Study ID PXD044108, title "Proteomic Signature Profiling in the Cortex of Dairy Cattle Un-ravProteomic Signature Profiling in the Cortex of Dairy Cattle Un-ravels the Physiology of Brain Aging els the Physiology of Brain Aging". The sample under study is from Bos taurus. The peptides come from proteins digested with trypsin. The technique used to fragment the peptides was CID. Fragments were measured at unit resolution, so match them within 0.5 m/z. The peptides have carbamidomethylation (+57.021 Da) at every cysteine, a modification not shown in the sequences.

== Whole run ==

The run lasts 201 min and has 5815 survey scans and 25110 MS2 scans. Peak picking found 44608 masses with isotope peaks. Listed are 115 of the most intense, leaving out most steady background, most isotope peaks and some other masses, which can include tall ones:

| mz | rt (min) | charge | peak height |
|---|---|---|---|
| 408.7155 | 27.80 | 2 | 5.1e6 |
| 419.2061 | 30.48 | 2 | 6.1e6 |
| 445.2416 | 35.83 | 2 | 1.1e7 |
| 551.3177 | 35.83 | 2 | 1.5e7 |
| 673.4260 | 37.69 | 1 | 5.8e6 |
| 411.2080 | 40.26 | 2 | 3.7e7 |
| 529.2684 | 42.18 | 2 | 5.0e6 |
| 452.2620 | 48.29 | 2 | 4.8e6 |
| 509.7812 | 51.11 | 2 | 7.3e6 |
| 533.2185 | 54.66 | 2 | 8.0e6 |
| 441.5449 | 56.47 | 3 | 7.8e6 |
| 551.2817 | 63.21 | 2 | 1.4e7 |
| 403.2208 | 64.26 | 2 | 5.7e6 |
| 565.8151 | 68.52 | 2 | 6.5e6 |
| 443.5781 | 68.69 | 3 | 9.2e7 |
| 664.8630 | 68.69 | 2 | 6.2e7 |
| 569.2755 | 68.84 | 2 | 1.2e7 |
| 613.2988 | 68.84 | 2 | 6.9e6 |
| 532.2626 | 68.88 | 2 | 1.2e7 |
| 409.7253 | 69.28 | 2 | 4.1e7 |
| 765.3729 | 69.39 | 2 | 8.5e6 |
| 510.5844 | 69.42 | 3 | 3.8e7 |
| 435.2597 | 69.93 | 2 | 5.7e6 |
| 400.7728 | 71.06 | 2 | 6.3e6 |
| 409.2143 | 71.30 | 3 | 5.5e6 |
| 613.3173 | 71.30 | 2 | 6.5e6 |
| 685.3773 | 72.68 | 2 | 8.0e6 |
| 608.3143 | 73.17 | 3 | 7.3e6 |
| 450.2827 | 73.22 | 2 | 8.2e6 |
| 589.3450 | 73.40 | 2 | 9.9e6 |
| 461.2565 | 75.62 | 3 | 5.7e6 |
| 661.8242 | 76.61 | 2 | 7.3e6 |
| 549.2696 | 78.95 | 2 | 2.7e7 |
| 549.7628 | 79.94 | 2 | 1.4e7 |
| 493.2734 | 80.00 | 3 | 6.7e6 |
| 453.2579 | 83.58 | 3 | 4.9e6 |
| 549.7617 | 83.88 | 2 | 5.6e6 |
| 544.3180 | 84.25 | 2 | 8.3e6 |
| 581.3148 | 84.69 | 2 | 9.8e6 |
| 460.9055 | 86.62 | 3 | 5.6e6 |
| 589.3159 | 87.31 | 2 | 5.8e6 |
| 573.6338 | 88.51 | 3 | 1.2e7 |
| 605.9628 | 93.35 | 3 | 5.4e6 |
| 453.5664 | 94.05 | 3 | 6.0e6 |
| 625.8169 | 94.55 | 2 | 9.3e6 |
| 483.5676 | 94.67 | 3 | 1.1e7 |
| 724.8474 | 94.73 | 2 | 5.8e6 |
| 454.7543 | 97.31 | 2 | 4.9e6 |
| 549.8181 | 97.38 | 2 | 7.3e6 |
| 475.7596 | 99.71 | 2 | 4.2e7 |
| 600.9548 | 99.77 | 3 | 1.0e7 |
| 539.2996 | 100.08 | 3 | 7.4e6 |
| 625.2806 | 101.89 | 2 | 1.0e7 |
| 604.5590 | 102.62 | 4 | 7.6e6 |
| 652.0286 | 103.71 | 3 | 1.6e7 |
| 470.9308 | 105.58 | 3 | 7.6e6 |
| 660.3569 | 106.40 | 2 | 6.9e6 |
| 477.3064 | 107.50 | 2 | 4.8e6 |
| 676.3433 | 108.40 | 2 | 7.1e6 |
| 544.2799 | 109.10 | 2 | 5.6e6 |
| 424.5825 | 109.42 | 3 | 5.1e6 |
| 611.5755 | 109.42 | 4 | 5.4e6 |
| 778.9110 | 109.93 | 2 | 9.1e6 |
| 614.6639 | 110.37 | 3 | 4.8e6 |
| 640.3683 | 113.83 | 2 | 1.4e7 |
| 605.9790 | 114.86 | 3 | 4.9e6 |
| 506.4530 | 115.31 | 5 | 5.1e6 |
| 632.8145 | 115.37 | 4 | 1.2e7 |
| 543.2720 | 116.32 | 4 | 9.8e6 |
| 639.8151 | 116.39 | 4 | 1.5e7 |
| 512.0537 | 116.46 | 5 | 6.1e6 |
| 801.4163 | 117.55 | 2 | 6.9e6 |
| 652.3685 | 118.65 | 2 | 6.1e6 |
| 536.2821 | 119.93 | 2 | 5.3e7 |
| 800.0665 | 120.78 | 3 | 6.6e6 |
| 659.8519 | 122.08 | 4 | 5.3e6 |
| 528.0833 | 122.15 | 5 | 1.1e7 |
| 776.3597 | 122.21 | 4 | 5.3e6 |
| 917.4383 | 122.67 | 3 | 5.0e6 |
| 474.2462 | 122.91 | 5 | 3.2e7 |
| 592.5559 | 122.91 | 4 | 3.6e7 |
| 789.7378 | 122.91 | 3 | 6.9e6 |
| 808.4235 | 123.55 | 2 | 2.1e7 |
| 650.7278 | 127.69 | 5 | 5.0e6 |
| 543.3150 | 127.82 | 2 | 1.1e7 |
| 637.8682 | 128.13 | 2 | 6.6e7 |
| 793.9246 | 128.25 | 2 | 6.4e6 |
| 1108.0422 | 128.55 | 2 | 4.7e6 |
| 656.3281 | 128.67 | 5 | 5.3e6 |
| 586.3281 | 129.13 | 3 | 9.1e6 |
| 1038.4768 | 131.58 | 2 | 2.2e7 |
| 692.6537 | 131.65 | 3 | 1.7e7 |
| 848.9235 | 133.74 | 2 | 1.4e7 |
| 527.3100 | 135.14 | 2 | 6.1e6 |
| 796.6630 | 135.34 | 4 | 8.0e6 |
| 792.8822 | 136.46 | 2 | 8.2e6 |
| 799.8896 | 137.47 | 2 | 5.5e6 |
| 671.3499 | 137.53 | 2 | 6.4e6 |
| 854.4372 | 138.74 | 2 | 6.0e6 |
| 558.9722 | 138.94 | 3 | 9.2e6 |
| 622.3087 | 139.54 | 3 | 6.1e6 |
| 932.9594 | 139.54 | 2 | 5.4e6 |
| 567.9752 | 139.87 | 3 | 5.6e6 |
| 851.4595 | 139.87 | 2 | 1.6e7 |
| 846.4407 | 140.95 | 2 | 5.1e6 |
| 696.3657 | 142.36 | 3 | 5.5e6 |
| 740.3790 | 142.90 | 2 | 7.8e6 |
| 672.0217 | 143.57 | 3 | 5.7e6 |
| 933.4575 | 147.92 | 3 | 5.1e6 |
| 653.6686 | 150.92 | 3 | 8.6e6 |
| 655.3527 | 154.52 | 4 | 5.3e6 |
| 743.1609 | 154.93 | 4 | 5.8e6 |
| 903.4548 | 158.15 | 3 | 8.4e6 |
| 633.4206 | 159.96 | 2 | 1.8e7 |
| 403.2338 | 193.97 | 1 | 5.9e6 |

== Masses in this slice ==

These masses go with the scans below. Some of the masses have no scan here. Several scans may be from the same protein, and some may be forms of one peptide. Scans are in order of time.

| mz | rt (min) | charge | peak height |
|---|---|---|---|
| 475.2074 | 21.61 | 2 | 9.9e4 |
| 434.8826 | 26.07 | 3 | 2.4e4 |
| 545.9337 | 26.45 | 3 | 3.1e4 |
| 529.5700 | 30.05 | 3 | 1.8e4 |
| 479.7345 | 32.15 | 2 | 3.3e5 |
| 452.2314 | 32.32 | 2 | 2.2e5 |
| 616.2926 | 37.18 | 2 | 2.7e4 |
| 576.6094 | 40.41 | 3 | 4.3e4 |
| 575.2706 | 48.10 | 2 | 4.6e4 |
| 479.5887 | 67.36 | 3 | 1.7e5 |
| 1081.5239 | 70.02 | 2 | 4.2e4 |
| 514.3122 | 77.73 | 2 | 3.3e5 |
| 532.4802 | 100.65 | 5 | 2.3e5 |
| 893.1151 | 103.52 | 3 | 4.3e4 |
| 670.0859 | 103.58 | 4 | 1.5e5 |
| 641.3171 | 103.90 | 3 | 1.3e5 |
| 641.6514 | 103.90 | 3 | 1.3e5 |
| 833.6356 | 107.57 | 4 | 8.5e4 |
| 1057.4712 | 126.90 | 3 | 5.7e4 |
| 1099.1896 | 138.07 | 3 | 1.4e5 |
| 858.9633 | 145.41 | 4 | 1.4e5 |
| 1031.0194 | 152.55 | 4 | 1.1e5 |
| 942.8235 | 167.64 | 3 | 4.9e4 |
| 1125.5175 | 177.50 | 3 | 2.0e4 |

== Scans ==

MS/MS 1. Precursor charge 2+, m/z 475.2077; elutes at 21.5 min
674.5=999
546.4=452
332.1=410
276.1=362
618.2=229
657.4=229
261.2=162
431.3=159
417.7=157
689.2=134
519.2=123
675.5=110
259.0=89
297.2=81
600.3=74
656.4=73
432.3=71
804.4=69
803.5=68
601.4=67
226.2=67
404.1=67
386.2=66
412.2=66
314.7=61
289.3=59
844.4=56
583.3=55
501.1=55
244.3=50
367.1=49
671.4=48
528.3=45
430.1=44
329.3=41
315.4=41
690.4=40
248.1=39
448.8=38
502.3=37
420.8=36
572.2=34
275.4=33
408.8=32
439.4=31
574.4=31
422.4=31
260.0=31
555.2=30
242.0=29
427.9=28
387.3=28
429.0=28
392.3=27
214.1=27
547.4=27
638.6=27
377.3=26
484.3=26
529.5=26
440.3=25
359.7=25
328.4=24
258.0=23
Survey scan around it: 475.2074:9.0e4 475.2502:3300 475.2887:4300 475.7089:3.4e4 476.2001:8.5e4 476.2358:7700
Fragment ions:
  248.1 a_2
  259.0 b_2-17
  261.2 y_2
  276.1 b_2
  332.1 y_3
  386.2 b_3-18
  404.1 b_3
  417.7 y_7^2
  431.3 y_4
  501.1 b_4-18
  519.2 b_4
  528.3 y_5-18
  546.4 y_5
  547.4 y_5 isotope
  600.3 b_5-18
  618.2 b_5
  656.4 y_6-18
  657.4 y_6-17
  674.5 y_6
  675.5 y_6 isotope
  689.2 b_6
  690.4 b_6 isotope
Possible peptides:
  DCQDVANK - 0.99
Source protein: Fibrinogen gamma-B chain (FGG, P12799)

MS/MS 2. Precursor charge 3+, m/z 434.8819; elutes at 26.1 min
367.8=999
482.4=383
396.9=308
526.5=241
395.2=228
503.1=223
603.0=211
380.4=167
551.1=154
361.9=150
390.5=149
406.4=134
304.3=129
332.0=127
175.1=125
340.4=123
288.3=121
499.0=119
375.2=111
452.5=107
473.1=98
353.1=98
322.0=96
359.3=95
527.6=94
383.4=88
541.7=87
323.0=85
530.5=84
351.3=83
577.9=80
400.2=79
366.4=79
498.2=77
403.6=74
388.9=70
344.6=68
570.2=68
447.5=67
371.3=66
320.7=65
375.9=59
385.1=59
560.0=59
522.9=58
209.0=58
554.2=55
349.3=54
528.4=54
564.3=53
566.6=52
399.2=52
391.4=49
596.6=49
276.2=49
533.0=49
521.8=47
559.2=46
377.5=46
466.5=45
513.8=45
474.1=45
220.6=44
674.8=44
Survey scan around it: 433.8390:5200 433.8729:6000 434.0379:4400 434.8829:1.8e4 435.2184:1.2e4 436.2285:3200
Fragment ions:
  175.1 y_1 or a_2
  276.2 y_2
  340.4 b_3
  367.8 y_9^3
  375.9 y_6^2
  380.4 b_7-18^2
  396.9 y_10^3
  482.4 y_8^2
  526.5 y_4
  527.6 y_4 isotope
  551.1 y_9^2
Possible peptides:
  DSHVNSHLHTR - 0.99
Source protein: Aminomethyltransferase, mitochondrial (AMT, P25285)

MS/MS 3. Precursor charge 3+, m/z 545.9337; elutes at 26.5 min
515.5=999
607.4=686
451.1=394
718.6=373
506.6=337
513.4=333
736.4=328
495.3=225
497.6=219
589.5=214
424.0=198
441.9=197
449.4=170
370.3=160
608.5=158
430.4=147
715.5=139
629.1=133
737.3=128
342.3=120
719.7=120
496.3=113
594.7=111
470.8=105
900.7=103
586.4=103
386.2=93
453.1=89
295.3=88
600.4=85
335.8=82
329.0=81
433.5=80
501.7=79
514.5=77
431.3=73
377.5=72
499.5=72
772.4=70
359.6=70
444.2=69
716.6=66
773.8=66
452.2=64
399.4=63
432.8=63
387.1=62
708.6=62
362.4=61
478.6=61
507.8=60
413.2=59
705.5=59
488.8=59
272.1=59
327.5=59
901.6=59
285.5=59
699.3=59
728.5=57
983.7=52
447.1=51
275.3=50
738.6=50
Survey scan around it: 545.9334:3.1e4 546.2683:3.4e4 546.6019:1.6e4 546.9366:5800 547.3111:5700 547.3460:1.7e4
Fragment ions:
  275.3 y_3
  362.4 y_4
  424.0 y_9-18^2
  430.4 b_4
  432.8 y_9^2
  441.9 b_9-18^2
  449.4 y_5
  451.1 b_9^2
  506.6 b_10-18^2
  513.4 b_5-18
  515.5 b_10^2
  589.5 y_7-18
  594.7 b_12^2
  607.4 y_7
  608.5 y_7 isotope
  629.1 b_13-18^2
  715.5 b_7
  716.6 b_7 isotope
  736.4 y_8
  737.3 y_8 isotope
  772.4 b_8
  900.7 b_9
  901.6 b_9 isotope
Possible peptides:
  KAETTPSGQEGTSSAGK - 0.99
Source protein: G protein regulated inducer of neurite outgrowth 1 (GPRIN1, F1N748)

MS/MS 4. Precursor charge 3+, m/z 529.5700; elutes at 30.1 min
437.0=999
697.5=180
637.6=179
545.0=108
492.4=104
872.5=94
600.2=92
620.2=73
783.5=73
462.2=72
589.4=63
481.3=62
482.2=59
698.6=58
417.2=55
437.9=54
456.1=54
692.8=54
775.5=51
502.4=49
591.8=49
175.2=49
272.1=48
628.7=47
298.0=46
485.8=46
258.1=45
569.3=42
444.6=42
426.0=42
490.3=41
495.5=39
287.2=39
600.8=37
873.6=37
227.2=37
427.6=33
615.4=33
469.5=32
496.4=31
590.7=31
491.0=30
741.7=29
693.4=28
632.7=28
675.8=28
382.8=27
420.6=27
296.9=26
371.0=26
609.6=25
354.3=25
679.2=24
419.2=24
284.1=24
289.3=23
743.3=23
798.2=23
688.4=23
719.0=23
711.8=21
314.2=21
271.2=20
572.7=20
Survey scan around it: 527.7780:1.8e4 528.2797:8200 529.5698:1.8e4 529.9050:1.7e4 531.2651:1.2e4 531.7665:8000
Fragment ions:
  175.2 y_1
  289.3 y_2
  314.2 b_3
  437.0 y_7^2
  492.4 y_8-18^2
  545.0 y_9^2
  589.4 y_4
  600.2 y_10-18^2 or y_10-17^2
  637.6 y_11^2
  697.5 b_7-18
  698.6 b_7-18 isotope
  775.5 y_6
  872.5 y_7
  873.6 y_7 isotope
Possible peptides:
  QGQGQSEPGEYHNR - 0.99
Source protein: Cell surface glycoprotein MUC18 (MCAM, E1BHQ9)

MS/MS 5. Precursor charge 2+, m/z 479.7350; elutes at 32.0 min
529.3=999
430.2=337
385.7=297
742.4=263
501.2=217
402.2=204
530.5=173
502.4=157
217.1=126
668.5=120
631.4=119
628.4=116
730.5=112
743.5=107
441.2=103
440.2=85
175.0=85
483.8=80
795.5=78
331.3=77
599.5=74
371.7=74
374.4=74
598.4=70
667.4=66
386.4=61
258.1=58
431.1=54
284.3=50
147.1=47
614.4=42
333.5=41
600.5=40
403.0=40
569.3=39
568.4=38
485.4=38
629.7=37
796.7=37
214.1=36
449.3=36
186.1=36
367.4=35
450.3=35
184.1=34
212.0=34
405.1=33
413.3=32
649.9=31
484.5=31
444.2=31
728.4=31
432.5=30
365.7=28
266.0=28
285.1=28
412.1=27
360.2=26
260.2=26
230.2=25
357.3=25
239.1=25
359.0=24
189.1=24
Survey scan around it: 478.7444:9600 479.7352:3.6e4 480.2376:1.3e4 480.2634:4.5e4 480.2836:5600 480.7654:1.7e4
Fragment ions:
  175.0 y_1
  189.1 a_2
  217.1 b_2
  331.3 b_3
  412.1 b_4-18
  430.2 b_4
  431.1 b_4 isotope
  440.2 y_4-18
  441.2 y_4-17
  501.2 b_5
  529.3 y_5
  530.5 y_5 isotope
  598.4 b_6
  628.4 y_6
  742.4 y_7
  743.5 y_7 isotope
Possible peptides:
  SENVAPADR - 0.99
Source protein: CaM kinase-like vesicle-associated protein (CAMKV, A0AAA9S4P9)

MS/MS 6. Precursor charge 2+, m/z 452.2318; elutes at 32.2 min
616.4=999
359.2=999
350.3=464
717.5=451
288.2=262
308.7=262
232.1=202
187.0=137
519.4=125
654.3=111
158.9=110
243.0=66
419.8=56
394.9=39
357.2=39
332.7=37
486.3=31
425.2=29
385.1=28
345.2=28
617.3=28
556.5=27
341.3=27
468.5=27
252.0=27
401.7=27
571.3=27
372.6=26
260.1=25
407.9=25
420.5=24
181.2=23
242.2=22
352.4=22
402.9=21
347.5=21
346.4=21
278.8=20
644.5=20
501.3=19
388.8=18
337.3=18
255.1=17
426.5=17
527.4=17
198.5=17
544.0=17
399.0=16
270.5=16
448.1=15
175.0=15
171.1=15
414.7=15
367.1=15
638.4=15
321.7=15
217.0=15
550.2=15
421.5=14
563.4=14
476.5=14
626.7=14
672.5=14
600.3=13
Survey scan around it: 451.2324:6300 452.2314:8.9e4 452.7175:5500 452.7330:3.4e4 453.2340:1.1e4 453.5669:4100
Fragment ions:
  158.9 a_2
  187.0 b_2
  232.1 y_2
  288.2 b_3
  308.7 y_6^2
  350.3 y_7-18^2
  357.2 a_4
  359.2 y_7^2
  385.1 b_4
  519.4 y_5
  616.4 y_6
  617.3 y_6 isotope
  654.3 b_7-18
  717.5 y_7
Possible peptides:
  SVTPATDGR - 0.99
Source protein: CaM kinase-like vesicle-associated protein (CAMKV, A0AAA9S4P9)

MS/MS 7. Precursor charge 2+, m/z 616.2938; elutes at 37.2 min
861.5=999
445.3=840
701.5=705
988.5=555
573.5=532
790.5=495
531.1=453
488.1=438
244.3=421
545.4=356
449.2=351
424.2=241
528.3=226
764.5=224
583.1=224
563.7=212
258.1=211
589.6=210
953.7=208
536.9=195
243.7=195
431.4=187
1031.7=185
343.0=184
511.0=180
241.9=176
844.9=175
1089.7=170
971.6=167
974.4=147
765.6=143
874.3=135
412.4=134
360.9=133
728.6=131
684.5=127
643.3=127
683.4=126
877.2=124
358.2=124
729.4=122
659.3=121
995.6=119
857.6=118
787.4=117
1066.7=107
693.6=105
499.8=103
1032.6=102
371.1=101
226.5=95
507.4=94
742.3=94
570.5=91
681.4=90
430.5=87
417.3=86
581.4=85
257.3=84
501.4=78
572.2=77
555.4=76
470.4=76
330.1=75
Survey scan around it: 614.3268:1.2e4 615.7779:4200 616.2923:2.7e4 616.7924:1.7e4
Fragment ions:
  244.3 y_2
  258.1 b_3
  358.2 y_3
  371.1 b_4
  431.4 y_7^2
  445.3 y_4
  488.1 y_8^2
  531.1 b_5
  545.4 y_9^2
  555.4 y_5-18
  573.5 y_5
  659.3 b_6
  683.4 y_6-18
  701.5 y_6
  787.4 b_7
  861.5 y_7
  874.3 b_8
  974.4 y_8
  988.5 b_9
  1089.7 y_9
Possible peptides:
  AADLCQQSNPK - 0.99
Source protein: Metabotropic glycine receptor (GPR158, E1BBQ2)

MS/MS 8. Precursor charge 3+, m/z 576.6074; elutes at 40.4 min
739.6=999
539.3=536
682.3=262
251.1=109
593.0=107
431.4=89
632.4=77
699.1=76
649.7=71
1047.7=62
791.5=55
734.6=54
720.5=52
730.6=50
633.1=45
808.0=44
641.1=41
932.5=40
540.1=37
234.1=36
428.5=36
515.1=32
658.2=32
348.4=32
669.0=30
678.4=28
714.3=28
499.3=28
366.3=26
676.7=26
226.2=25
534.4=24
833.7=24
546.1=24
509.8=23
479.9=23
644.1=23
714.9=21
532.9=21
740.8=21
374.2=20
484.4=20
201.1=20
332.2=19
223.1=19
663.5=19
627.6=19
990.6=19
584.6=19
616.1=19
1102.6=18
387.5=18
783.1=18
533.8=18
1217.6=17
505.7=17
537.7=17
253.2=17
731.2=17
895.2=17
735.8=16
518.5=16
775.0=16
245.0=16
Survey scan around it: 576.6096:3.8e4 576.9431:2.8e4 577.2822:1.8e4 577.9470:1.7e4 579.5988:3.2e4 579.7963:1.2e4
Fragment ions:
  251.1 b_2
  366.3 b_3
  431.4 y_4
  539.3 y_14^3
  632.4 y_11^2
  682.3 y_12^2
  699.1 b_12^2
  734.6 b_13^2
  739.6 y_13^2
  791.5 b_14^2
  808.0 y_14^2
Possible peptides:
  IHDVTGRDCQDVANK - 0.90
Source protein: Fibrinogen gamma-B chain (FGG, P12799)

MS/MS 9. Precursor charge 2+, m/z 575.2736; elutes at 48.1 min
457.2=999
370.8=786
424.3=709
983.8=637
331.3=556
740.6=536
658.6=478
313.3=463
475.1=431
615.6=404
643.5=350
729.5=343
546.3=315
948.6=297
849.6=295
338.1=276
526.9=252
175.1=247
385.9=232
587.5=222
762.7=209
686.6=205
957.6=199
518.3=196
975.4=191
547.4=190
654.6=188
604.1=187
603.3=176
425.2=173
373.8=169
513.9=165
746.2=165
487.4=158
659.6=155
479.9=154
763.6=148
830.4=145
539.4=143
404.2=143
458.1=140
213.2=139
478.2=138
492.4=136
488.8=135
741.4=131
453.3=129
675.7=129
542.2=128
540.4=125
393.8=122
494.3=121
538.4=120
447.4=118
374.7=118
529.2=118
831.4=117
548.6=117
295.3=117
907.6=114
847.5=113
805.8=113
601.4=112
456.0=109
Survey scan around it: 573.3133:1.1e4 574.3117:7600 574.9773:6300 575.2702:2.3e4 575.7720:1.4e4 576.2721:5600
Fragment ions:
  175.1 y_1
  313.3 y_2-18
  331.3 y_2
  338.1 y_6^2
  373.8 y_7^2
  404.2 b_3
  424.3 y_8^2
  457.2 b_4-18
  458.1 b_4-18 isotope
  475.1 b_4
  546.3 b_5
  603.3 b_6
  604.1 y_5
  746.2 y_7
  830.4 y_8-17
  847.5 y_8
  975.4 b_9
Possible peptides:
  [Acetyl]-METAAGSERR - 0.99
Source protein: Transmembrane protein 163 (TMEM163, A6QQX9)

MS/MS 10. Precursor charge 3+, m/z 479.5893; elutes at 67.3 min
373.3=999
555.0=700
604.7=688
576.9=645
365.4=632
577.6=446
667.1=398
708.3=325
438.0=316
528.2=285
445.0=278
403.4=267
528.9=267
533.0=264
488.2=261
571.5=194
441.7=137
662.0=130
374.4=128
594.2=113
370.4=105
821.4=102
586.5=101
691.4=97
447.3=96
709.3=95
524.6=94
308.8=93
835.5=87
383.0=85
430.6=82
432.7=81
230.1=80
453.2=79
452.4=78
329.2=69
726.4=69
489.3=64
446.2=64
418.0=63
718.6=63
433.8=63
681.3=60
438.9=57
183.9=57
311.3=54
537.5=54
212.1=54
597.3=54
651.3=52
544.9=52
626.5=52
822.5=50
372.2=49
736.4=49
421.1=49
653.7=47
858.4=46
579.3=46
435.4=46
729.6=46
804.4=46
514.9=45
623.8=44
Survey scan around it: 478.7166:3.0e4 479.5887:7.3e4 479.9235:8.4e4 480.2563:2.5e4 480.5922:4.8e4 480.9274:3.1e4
Fragment ions:
  212.1 b_2-18
  230.1 b_2
  308.8 y_5^2
  329.2 b_3
  365.4 y_6^2
  370.4 y_9^3
  373.3 y_3
  374.4 y_3 isotope
  403.4 y_10^3
  441.7 y_11^3
  488.2 y_4
  489.3 y_4 isotope
  533.0 b_9^2
  555.0 y_9^2
  579.3 b_5
  604.7 y_10^2
  662.0 y_11^2
  708.3 b_6
  709.3 b_6 isotope
  821.4 b_7
  822.5 b_7 isotope
  858.4 y_7
Possible peptides:
  NDVHLEIKDPTR - 0.99
Source protein: Neuronal cell adhesion molecule (NRCAM, A0A3Q1M3L7)

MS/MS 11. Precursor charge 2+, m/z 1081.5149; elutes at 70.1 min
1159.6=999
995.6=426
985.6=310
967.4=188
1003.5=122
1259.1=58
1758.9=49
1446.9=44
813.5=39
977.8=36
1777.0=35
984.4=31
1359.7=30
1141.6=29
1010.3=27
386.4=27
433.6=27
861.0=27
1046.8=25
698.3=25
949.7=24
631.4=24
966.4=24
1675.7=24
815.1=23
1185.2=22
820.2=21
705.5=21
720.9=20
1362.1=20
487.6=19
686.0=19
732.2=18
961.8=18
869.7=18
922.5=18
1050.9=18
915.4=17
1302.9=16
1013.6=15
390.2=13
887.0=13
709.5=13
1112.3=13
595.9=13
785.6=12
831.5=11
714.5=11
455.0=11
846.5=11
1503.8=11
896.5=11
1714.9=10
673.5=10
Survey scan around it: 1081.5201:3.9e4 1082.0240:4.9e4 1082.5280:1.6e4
Fragment ions:
  386.4 y_4
  698.3 b_7-18
  985.6 b_10-18
  995.6 y_20^2
  1003.5 b_10
  1141.6 y_12-18
  1159.6 y_12
  1359.7 y_14
  1446.9 y_15
  1675.7 b_17
  1758.9 b_18-18
  1777.0 b_18
Possible peptides:
  ATPGMEESTVPTTQSSATPAAK - 0.90
Source protein: CaM kinase-like vesicle-associated protein (CAMKV, A0AAA9S4P9)

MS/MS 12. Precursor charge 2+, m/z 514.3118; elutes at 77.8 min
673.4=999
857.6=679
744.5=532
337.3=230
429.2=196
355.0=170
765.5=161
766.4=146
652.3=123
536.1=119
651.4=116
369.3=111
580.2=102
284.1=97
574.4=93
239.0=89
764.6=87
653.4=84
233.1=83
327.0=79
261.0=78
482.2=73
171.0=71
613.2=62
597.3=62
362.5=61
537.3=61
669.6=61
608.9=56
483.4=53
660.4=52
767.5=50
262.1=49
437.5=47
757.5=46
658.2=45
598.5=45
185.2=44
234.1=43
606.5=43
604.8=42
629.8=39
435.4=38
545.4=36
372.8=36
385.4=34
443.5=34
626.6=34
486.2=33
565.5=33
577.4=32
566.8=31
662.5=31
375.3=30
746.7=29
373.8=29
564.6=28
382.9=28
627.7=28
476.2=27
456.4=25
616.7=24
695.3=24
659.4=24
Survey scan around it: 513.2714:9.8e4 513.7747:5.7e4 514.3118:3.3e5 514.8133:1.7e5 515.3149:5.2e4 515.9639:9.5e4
Fragment ions:
  185.2 b_2
  284.1 b_3
  337.3 b_4-18 or y_6^2
  355.0 b_4
  375.3 y_3
  429.2 y_4-17
  673.4 y_6
  744.5 y_7
Possible peptides:
  AIVALNALDK - 0.65
  something unlisted - 0.35
Source protein: Dynein axonemal heavy chain 14 (DNAH14, F1MZU0), if the peptide is right

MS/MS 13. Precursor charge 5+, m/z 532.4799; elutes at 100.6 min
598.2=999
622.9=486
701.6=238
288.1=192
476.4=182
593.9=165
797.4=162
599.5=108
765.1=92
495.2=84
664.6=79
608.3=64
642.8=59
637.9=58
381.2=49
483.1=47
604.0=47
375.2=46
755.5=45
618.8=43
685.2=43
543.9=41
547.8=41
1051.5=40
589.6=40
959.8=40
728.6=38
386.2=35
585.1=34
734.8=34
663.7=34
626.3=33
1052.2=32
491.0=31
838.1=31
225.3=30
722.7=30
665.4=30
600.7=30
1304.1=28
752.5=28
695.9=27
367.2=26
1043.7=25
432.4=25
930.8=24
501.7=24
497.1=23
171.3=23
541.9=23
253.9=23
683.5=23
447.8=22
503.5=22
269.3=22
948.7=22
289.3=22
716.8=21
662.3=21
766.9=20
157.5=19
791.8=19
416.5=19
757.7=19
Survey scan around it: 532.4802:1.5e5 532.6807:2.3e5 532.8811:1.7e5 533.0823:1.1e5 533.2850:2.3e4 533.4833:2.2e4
Fragment ions: no assignments
Possible peptides: not identified

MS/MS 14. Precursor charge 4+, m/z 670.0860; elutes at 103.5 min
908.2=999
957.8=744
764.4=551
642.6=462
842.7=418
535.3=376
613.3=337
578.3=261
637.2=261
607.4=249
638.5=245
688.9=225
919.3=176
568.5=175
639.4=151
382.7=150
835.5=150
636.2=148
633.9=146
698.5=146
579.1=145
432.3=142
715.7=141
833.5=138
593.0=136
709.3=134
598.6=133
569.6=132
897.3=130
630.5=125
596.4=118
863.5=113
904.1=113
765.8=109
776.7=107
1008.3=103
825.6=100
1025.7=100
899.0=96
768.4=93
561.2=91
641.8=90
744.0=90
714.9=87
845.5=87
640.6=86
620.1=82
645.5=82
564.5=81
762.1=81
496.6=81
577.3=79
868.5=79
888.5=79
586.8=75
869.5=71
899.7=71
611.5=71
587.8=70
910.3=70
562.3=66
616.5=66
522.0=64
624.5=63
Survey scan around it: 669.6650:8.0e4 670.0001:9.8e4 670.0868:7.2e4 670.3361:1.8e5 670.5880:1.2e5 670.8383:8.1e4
Fragment ions:
  432.3 y_7^2
  522.0 b_10^2
  535.3 y_4
  578.3 b_11^2
  611.5 b_6-18
  642.6 b_12^2
  762.1 y_13^2
  764.4 y_6
  842.7 b_16^2
  863.5 y_7
  908.2 b_17^2
  957.8 b_18^2
  1008.3 b_19^2
Possible peptides:
  IHHGALVLSNLQPSDTMVTQCEAR - 0.90
Source protein: Neural cell adhesion molecule L1 (L1CAM, E1BBI3)

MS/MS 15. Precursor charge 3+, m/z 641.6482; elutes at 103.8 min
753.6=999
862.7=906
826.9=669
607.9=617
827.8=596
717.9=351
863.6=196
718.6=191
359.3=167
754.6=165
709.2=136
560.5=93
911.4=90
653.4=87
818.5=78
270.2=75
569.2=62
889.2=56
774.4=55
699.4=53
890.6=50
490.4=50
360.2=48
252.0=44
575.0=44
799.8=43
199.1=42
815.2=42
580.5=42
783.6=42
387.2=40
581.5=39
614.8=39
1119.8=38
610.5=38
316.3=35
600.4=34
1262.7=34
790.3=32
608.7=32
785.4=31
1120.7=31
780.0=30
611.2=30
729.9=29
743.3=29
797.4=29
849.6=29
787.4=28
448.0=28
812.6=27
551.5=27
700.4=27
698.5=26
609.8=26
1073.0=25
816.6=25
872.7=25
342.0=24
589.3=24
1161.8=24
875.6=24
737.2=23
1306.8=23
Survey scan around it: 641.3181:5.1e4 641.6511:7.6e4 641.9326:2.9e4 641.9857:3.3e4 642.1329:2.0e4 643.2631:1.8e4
Fragment ions:
  199.1 b_2
  270.2 b_3
  359.3 y_5^2
  560.5 y_9^2
  607.9 y_16^3
  653.4 y_11^2
  699.4 y_5-18
  700.4 y_5-18 isotope
  709.2 y_12-18^2
  717.9 y_12^2
  753.6 y_13^2
  785.4 b_8-18
  826.9 y_14^2
  862.7 y_15^2
  911.4 y_16^2
  1119.8 y_9
  1120.7 y_9 isotope
Possible peptides:
  TPAFAESVTEGDVRWEK with an M+1 precursor - 0.80
  something unlisted - 0.20
Source protein: Dihydrolipoyllysine-residue succinyltransferase component of 2-oxoglutarate dehydrogenase complex, mitochondrial (DLST, P11179), if the peptide is right

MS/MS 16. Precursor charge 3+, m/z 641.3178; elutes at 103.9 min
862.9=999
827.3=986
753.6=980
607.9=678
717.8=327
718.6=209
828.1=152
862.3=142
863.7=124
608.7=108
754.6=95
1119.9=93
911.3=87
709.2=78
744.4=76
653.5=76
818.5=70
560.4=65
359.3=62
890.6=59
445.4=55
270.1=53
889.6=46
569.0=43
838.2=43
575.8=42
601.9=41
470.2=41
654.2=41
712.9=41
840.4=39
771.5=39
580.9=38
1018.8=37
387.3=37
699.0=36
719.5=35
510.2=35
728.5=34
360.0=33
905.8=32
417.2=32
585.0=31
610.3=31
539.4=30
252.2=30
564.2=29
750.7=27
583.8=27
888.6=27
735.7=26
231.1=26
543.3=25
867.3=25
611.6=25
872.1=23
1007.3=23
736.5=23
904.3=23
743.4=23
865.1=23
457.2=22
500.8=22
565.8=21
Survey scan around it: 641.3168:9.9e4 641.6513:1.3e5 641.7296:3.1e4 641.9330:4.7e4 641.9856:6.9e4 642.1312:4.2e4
Fragment ions:
  510.2 y_8^2
  560.4 y_9^2
  607.9 y_16^3
  717.8 y_5
  753.6 y_13^2
  827.3 y_14^2
  862.9 y_15^2
  888.6 b_16^2
  889.6 y_7
  911.3 y_16^2
  1018.8 y_8
  1119.9 y_9
Possible peptides:
  TPAFAESVTEGDVRWEK - 0.99
Source protein: Dihydrolipoyllysine-residue succinyltransferase component of 2-oxoglutarate dehydrogenase complex, mitochondrial (DLST, P11179)

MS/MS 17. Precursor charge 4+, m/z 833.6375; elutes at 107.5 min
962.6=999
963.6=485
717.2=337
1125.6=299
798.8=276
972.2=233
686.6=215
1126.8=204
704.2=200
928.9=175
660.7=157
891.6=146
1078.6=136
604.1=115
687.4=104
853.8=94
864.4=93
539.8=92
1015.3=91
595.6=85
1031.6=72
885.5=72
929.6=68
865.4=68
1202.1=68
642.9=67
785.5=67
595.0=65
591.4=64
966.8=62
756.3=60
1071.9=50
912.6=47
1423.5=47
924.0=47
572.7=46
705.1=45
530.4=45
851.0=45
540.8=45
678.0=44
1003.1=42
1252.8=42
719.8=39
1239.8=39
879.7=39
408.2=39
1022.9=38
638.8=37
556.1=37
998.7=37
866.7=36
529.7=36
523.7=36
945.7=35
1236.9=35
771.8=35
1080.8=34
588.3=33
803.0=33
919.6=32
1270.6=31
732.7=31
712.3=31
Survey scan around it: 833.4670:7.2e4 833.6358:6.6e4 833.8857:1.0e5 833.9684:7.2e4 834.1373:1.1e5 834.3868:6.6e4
Fragment ions:
  539.8 y_9^2
  660.7 y_11^2
  717.2 y_12^2
  756.3 b_6-18
  798.8 y_13^2
  803.0 b_14^2
  853.8 y_22^3
  864.4 y_14^2
  928.9 y_15^2 or y_24^3
  972.2 y_25^3 or y_16^2
  1078.6 y_9
Possible peptides:
  ECEEIIRNGGETSEMYLIQ[Deamidated]PEDSSKPYR - 0.35
  something unlisted - 0.65
Source protein: a variant or close relative of Fibrinogen beta chain (FGB, P02676), if the peptide is right

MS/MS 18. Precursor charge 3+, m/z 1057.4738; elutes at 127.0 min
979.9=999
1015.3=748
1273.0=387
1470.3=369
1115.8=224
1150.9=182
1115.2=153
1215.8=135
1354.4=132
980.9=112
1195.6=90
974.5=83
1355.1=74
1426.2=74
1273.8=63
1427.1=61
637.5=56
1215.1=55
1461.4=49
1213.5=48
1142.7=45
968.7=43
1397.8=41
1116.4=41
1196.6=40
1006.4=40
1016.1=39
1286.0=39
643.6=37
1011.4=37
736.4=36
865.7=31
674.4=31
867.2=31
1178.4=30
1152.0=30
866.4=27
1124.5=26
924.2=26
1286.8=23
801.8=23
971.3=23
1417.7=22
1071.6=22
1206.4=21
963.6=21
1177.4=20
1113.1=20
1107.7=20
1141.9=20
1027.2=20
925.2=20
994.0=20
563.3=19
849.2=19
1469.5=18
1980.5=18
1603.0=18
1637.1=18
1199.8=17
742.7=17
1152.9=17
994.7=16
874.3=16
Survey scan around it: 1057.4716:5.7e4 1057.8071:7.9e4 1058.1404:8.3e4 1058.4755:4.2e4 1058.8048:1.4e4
Fragment ions:
  637.5 y_5
  643.6 y_10^2
  736.4 y_6
  865.7 y_7
  866.4 y_14^2
  974.5 y_26-18^3
  979.9 y_16^2
  1015.3 y_17^2
  1071.6 y_18^2
  1115.2 y_19^2
  1124.5 b_11-18
  1142.7 b_11
  1150.9 y_20^2
  1195.6 b_12-18
  1196.6 b_12-18 isotope
  1213.5 b_12
  1215.1 y_21^2
  1273.0 y_22^2
  1354.4 y_23^2
  1397.8 y_24^2
  1603.0 y_13
Possible peptides:
  TMSGSYDEASLAPEETTDSFWEVGNYKR - 0.99
Source protein: Protein kinase C and casein kinase substrate in neurons protein 1 (PACSIN1, A0AAF6Z274)

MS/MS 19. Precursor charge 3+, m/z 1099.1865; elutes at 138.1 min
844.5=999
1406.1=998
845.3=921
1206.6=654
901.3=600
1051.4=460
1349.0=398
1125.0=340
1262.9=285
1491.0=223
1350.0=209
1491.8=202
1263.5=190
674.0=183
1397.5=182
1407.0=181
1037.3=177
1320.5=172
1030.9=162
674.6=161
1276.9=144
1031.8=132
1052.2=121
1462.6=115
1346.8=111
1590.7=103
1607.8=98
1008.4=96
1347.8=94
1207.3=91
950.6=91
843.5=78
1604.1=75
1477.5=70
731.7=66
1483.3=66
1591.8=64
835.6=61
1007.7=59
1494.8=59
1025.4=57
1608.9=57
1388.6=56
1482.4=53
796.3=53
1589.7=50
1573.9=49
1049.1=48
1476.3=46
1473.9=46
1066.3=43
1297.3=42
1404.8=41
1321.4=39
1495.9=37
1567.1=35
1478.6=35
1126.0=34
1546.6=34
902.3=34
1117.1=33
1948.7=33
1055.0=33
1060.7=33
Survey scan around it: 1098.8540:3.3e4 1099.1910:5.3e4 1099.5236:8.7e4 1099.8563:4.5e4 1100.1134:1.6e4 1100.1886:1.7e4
Fragment ions:
  674.0 y_10^2
  844.5 y_13^2 or b_16-18^2
  845.3 y_6
  901.3 y_14^2
  950.6 y_15^2
  1008.4 y_16^2
  1037.3 y_26^3
  1051.4 y_17^2
  1066.3 y_27^3
  1125.0 y_18^2
  1206.6 y_19^2
  1262.9 y_20^2
  1320.5 y_21^2
  1346.8 y_10
  1347.8 y_10 isotope
  1349.0 y_22^2
  1397.5 y_23-18^2 or y_23-17^2
  1406.1 y_23^2
  1462.6 y_24^2
  1491.0 y_25^2
  1589.7 y_27-18^2
  1590.7 y_12
Possible peptides:
  VSQGLNGDLYFSN[Deamidated]VLPEDTREDYICYAR - 0.70
  something unlisted - 0.30
Source protein: Neuronal cell adhesion molecule (NRCAM, A0A3Q1M3L7), if the peptide is right

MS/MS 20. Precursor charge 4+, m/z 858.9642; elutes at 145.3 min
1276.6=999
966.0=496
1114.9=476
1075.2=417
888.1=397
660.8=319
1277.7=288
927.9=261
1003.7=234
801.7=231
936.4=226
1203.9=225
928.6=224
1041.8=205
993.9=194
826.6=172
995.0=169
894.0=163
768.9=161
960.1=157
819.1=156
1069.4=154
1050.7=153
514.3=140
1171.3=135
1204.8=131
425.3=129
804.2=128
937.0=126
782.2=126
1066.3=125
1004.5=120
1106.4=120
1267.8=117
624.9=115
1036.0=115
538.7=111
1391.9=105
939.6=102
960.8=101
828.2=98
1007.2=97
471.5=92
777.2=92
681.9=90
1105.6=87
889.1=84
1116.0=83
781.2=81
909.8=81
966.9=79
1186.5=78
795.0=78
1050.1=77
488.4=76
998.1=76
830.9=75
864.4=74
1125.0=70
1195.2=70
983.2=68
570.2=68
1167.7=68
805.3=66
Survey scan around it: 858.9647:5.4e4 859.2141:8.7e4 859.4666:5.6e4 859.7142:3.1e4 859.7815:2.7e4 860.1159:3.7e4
Fragment ions:
  425.3 b_4
  488.4 y_5
  514.3 y_10^2
  624.9 y_17^3
  660.8 y_12^2
  768.9 y_14^2
  864.4 b_8-17
  936.4 y_17^2
  966.0 y_26^3
  993.9 y_18^2
  1003.7 y_27^3
  1050.7 y_19^2
  1075.2 y_29^3
  1114.9 y_20^2
  1203.9 b_21^2
  1276.6 y_23^2
Possible peptides:
  IPTLLNTQPLLELDYTATDRHPQ[Deamidated]ALEAAQAK - 0.75
  IPTLLNTQPLLELDYTATDR[Deamidated]HPQALEAAQAK - 0.05
  IPTLLNTQPLLELDYTATDRHPQALEAAQ[Deamidated]AK - 0.05
Source protein: Fatty acid synthase (FASN, Q71SP7)

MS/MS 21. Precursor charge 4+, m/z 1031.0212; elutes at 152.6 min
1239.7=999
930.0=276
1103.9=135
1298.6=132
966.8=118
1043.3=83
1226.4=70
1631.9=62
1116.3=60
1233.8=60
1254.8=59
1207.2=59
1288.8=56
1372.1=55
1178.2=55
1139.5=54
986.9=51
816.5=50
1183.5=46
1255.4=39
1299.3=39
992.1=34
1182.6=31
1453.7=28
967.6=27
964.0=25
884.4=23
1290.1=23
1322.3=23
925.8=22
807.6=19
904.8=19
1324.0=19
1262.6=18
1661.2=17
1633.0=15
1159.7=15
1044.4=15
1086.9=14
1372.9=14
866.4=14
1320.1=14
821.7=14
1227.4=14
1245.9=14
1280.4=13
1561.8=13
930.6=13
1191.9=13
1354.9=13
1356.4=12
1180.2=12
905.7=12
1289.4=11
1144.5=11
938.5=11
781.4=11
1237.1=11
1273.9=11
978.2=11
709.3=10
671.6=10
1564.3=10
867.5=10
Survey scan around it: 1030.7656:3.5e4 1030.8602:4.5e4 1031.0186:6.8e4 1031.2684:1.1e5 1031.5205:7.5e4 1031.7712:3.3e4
Fragment ions:
  964.0 y_27^3
  1043.3 y_20^2
  1103.9 b_11
  1178.2 y_33^3
  1207.2 y_34^3
  1239.7 y_35^3
  1288.8 y_24^2
  1322.3 y_37^3
Possible peptides:
  GVTFPSGEAQEQLISSLYKPAGLDPETLEYVEAHGTGTK with an M+1 precursor - 0.80
  something unlisted - 0.20
Source protein: Fatty acid synthase (FASN, Q71SP7), if the peptide is right

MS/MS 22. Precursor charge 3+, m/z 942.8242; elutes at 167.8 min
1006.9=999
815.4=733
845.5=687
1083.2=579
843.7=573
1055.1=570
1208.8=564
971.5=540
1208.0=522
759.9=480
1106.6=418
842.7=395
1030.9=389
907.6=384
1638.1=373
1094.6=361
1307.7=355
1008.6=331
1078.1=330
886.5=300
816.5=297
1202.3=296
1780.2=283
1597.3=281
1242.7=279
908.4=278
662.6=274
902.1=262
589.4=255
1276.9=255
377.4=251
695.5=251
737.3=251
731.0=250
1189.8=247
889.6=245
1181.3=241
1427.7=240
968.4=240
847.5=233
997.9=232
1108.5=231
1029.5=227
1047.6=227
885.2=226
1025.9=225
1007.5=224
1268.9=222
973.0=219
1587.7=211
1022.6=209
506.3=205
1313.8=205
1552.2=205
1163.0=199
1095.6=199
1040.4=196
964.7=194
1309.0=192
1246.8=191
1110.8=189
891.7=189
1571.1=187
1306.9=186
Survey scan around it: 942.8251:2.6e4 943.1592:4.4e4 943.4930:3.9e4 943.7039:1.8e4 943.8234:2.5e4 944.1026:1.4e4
Fragment ions:
  589.4 b_5
  695.5 y_12^2
  815.4 b_7
  816.5 b_7 isotope
  886.5 b_8
  971.5 y_17^2
  1006.9 y_18^2
  1083.2 b_20^2
  1094.6 b_10-17
  1095.6 b_10-17 isotope
  1110.8 y_20-18^2
  1181.3 b_22-18^2
  1246.8 b_23^2
  1638.1 b_15
Possible peptides:
  AAPYWIIAPQNLVLSPEEDGTLICR - 0.90
Source protein: Neuronal cell adhesion molecule (NRCAM, A0A3Q1M3L7)

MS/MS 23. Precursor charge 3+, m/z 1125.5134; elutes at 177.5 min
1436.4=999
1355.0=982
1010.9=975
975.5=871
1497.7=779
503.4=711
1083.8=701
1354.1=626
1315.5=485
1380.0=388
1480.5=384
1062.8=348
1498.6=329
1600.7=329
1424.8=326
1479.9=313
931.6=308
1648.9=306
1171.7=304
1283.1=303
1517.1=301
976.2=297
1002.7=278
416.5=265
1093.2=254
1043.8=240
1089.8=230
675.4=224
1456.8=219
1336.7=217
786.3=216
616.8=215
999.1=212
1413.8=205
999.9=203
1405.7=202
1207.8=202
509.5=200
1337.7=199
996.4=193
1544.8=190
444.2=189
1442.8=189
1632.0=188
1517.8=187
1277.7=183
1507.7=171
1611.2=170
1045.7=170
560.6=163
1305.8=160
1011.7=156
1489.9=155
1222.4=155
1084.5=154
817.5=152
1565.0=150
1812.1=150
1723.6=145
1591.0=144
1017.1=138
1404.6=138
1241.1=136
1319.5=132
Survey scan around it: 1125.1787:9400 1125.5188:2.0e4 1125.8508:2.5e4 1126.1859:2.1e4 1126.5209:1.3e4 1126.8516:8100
Fragment ions:
  416.5 y_4
  503.4 y_5 or b_5
  786.3 b_8-18
  817.5 b_16-18^2
  931.6 y_8
  976.2 b_19^2
  1045.7 y_9-17
  1062.8 y_9
  1093.2 b_21^2
  1207.8 b_12
  1222.4 y_21^2
  1315.5 b_24^2
  1336.7 b_13-18 or y_11-17
  1354.1 y_11
  1355.0 b_13
  1424.8 y_12
  1480.5 b_27^2
  1600.7 b_30^2
Possible peptides:
  LCGGDDDAAGQFFPEAAQ[Deamidated]VAYQMWELSAVAR - 0.70
  something unlisted - 0.30
Source protein: Annexin A6 (ANXA6, P79134), if the peptide is right

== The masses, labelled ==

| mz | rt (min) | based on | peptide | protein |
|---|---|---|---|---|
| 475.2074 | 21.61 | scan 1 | DCQDVANK | FGG |
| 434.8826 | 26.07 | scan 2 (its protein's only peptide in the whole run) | DSHVNSHLHTR | AMT (rests on one peptide) |
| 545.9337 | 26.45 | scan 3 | KAETTPSGQEGTSSAGK | GPRIN1 |
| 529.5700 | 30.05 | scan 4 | QGQGQSEPGEYHNR | MCAM |
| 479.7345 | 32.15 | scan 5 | SENVAPADR | CAMKV |
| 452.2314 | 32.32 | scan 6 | SVTPATDGR | CAMKV |
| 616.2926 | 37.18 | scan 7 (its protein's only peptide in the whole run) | AADLCQQSNPK | GPR158 (rests on one peptide) |
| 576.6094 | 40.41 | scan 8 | IHDVTGRDCQDVANK | FGG |
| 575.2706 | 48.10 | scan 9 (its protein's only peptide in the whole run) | [Acetyl]-METAAGSERR | TMEM163 (rests on one peptide) |
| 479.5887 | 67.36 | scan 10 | NDVHLEIKDPTR | NRCAM |
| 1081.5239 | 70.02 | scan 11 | ATPGMEESTVPTTQSSATPAAK | CAMKV |
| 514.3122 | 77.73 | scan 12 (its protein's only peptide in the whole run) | AIVALNALDK (uncertain) | DNAH14, if the peptide is right (rests on one peptide) |
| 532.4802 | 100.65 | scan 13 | unlabelled | - |
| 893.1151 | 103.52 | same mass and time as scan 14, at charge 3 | IHHGALVLSNLQPSDTMVTQCEAR | L1CAM |
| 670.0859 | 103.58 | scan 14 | IHHGALVLSNLQPSDTMVTQCEAR | L1CAM |
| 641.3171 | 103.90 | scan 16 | TPAFAESVTEGDVRWEK | DLST |
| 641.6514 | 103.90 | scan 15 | TPAFAESVTEGDVRWEK with an M+1 precursor (uncertain) | DLST, if the peptide is right |
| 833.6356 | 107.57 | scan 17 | ECEEIIRNGGETSEMYLIQ[Deamidated]PEDSSKPYR (only a guess) | a variant or close relative of FGB, if the peptide is right |
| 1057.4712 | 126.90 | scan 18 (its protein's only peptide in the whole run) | TMSGSYDEASLAPEETTDSFWEVGNYKR | PACSIN1 (rests on one peptide) |
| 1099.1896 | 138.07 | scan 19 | VSQGLNGDLYFSN[Deamidated]VLPEDTREDYICYAR (uncertain) | NRCAM, if the peptide is right |
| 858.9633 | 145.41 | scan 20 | IPTLLNTQPLLELDYTATDRHPQ[Deamidated]ALEAAQAK (site uncertain) | FASN |
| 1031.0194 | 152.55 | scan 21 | GVTFPSGEAQEQLISSLYKPAGLDPETLEYVEAHGTGTK with an M+1 precursor (uncertain) | FASN, if the peptide is right |
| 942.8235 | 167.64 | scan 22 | AAPYWIIAPQNLVLSPEEDGTLICR | NRCAM |
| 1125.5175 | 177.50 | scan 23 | LCGGDDDAAGQFFPEAAQ[Deamidated]VAYQMWELSAVAR (uncertain) | ANXA6, if the peptide is right |

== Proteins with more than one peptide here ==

- Scans 1 and 8: 2 peptides of Fibrinogen gamma-B chain (FGG, P12799). These scans cover residues 169-183 of its 444 residues.
- Scans 5, 6 and 11: 3 peptides of CaM kinase-like vesicle-associated protein (CAMKV, A0AAA9S4P9). These scans cover residues 663-671 and 712-742 of its 788 residues.
- Scans 10 and 22: 2 peptides of Neuronal cell adhesion molecule (NRCAM, A0A3Q1M3L7). These scans cover residues 353-377 and 530-541 of its 1195 residues. Scan 19 may belong here too.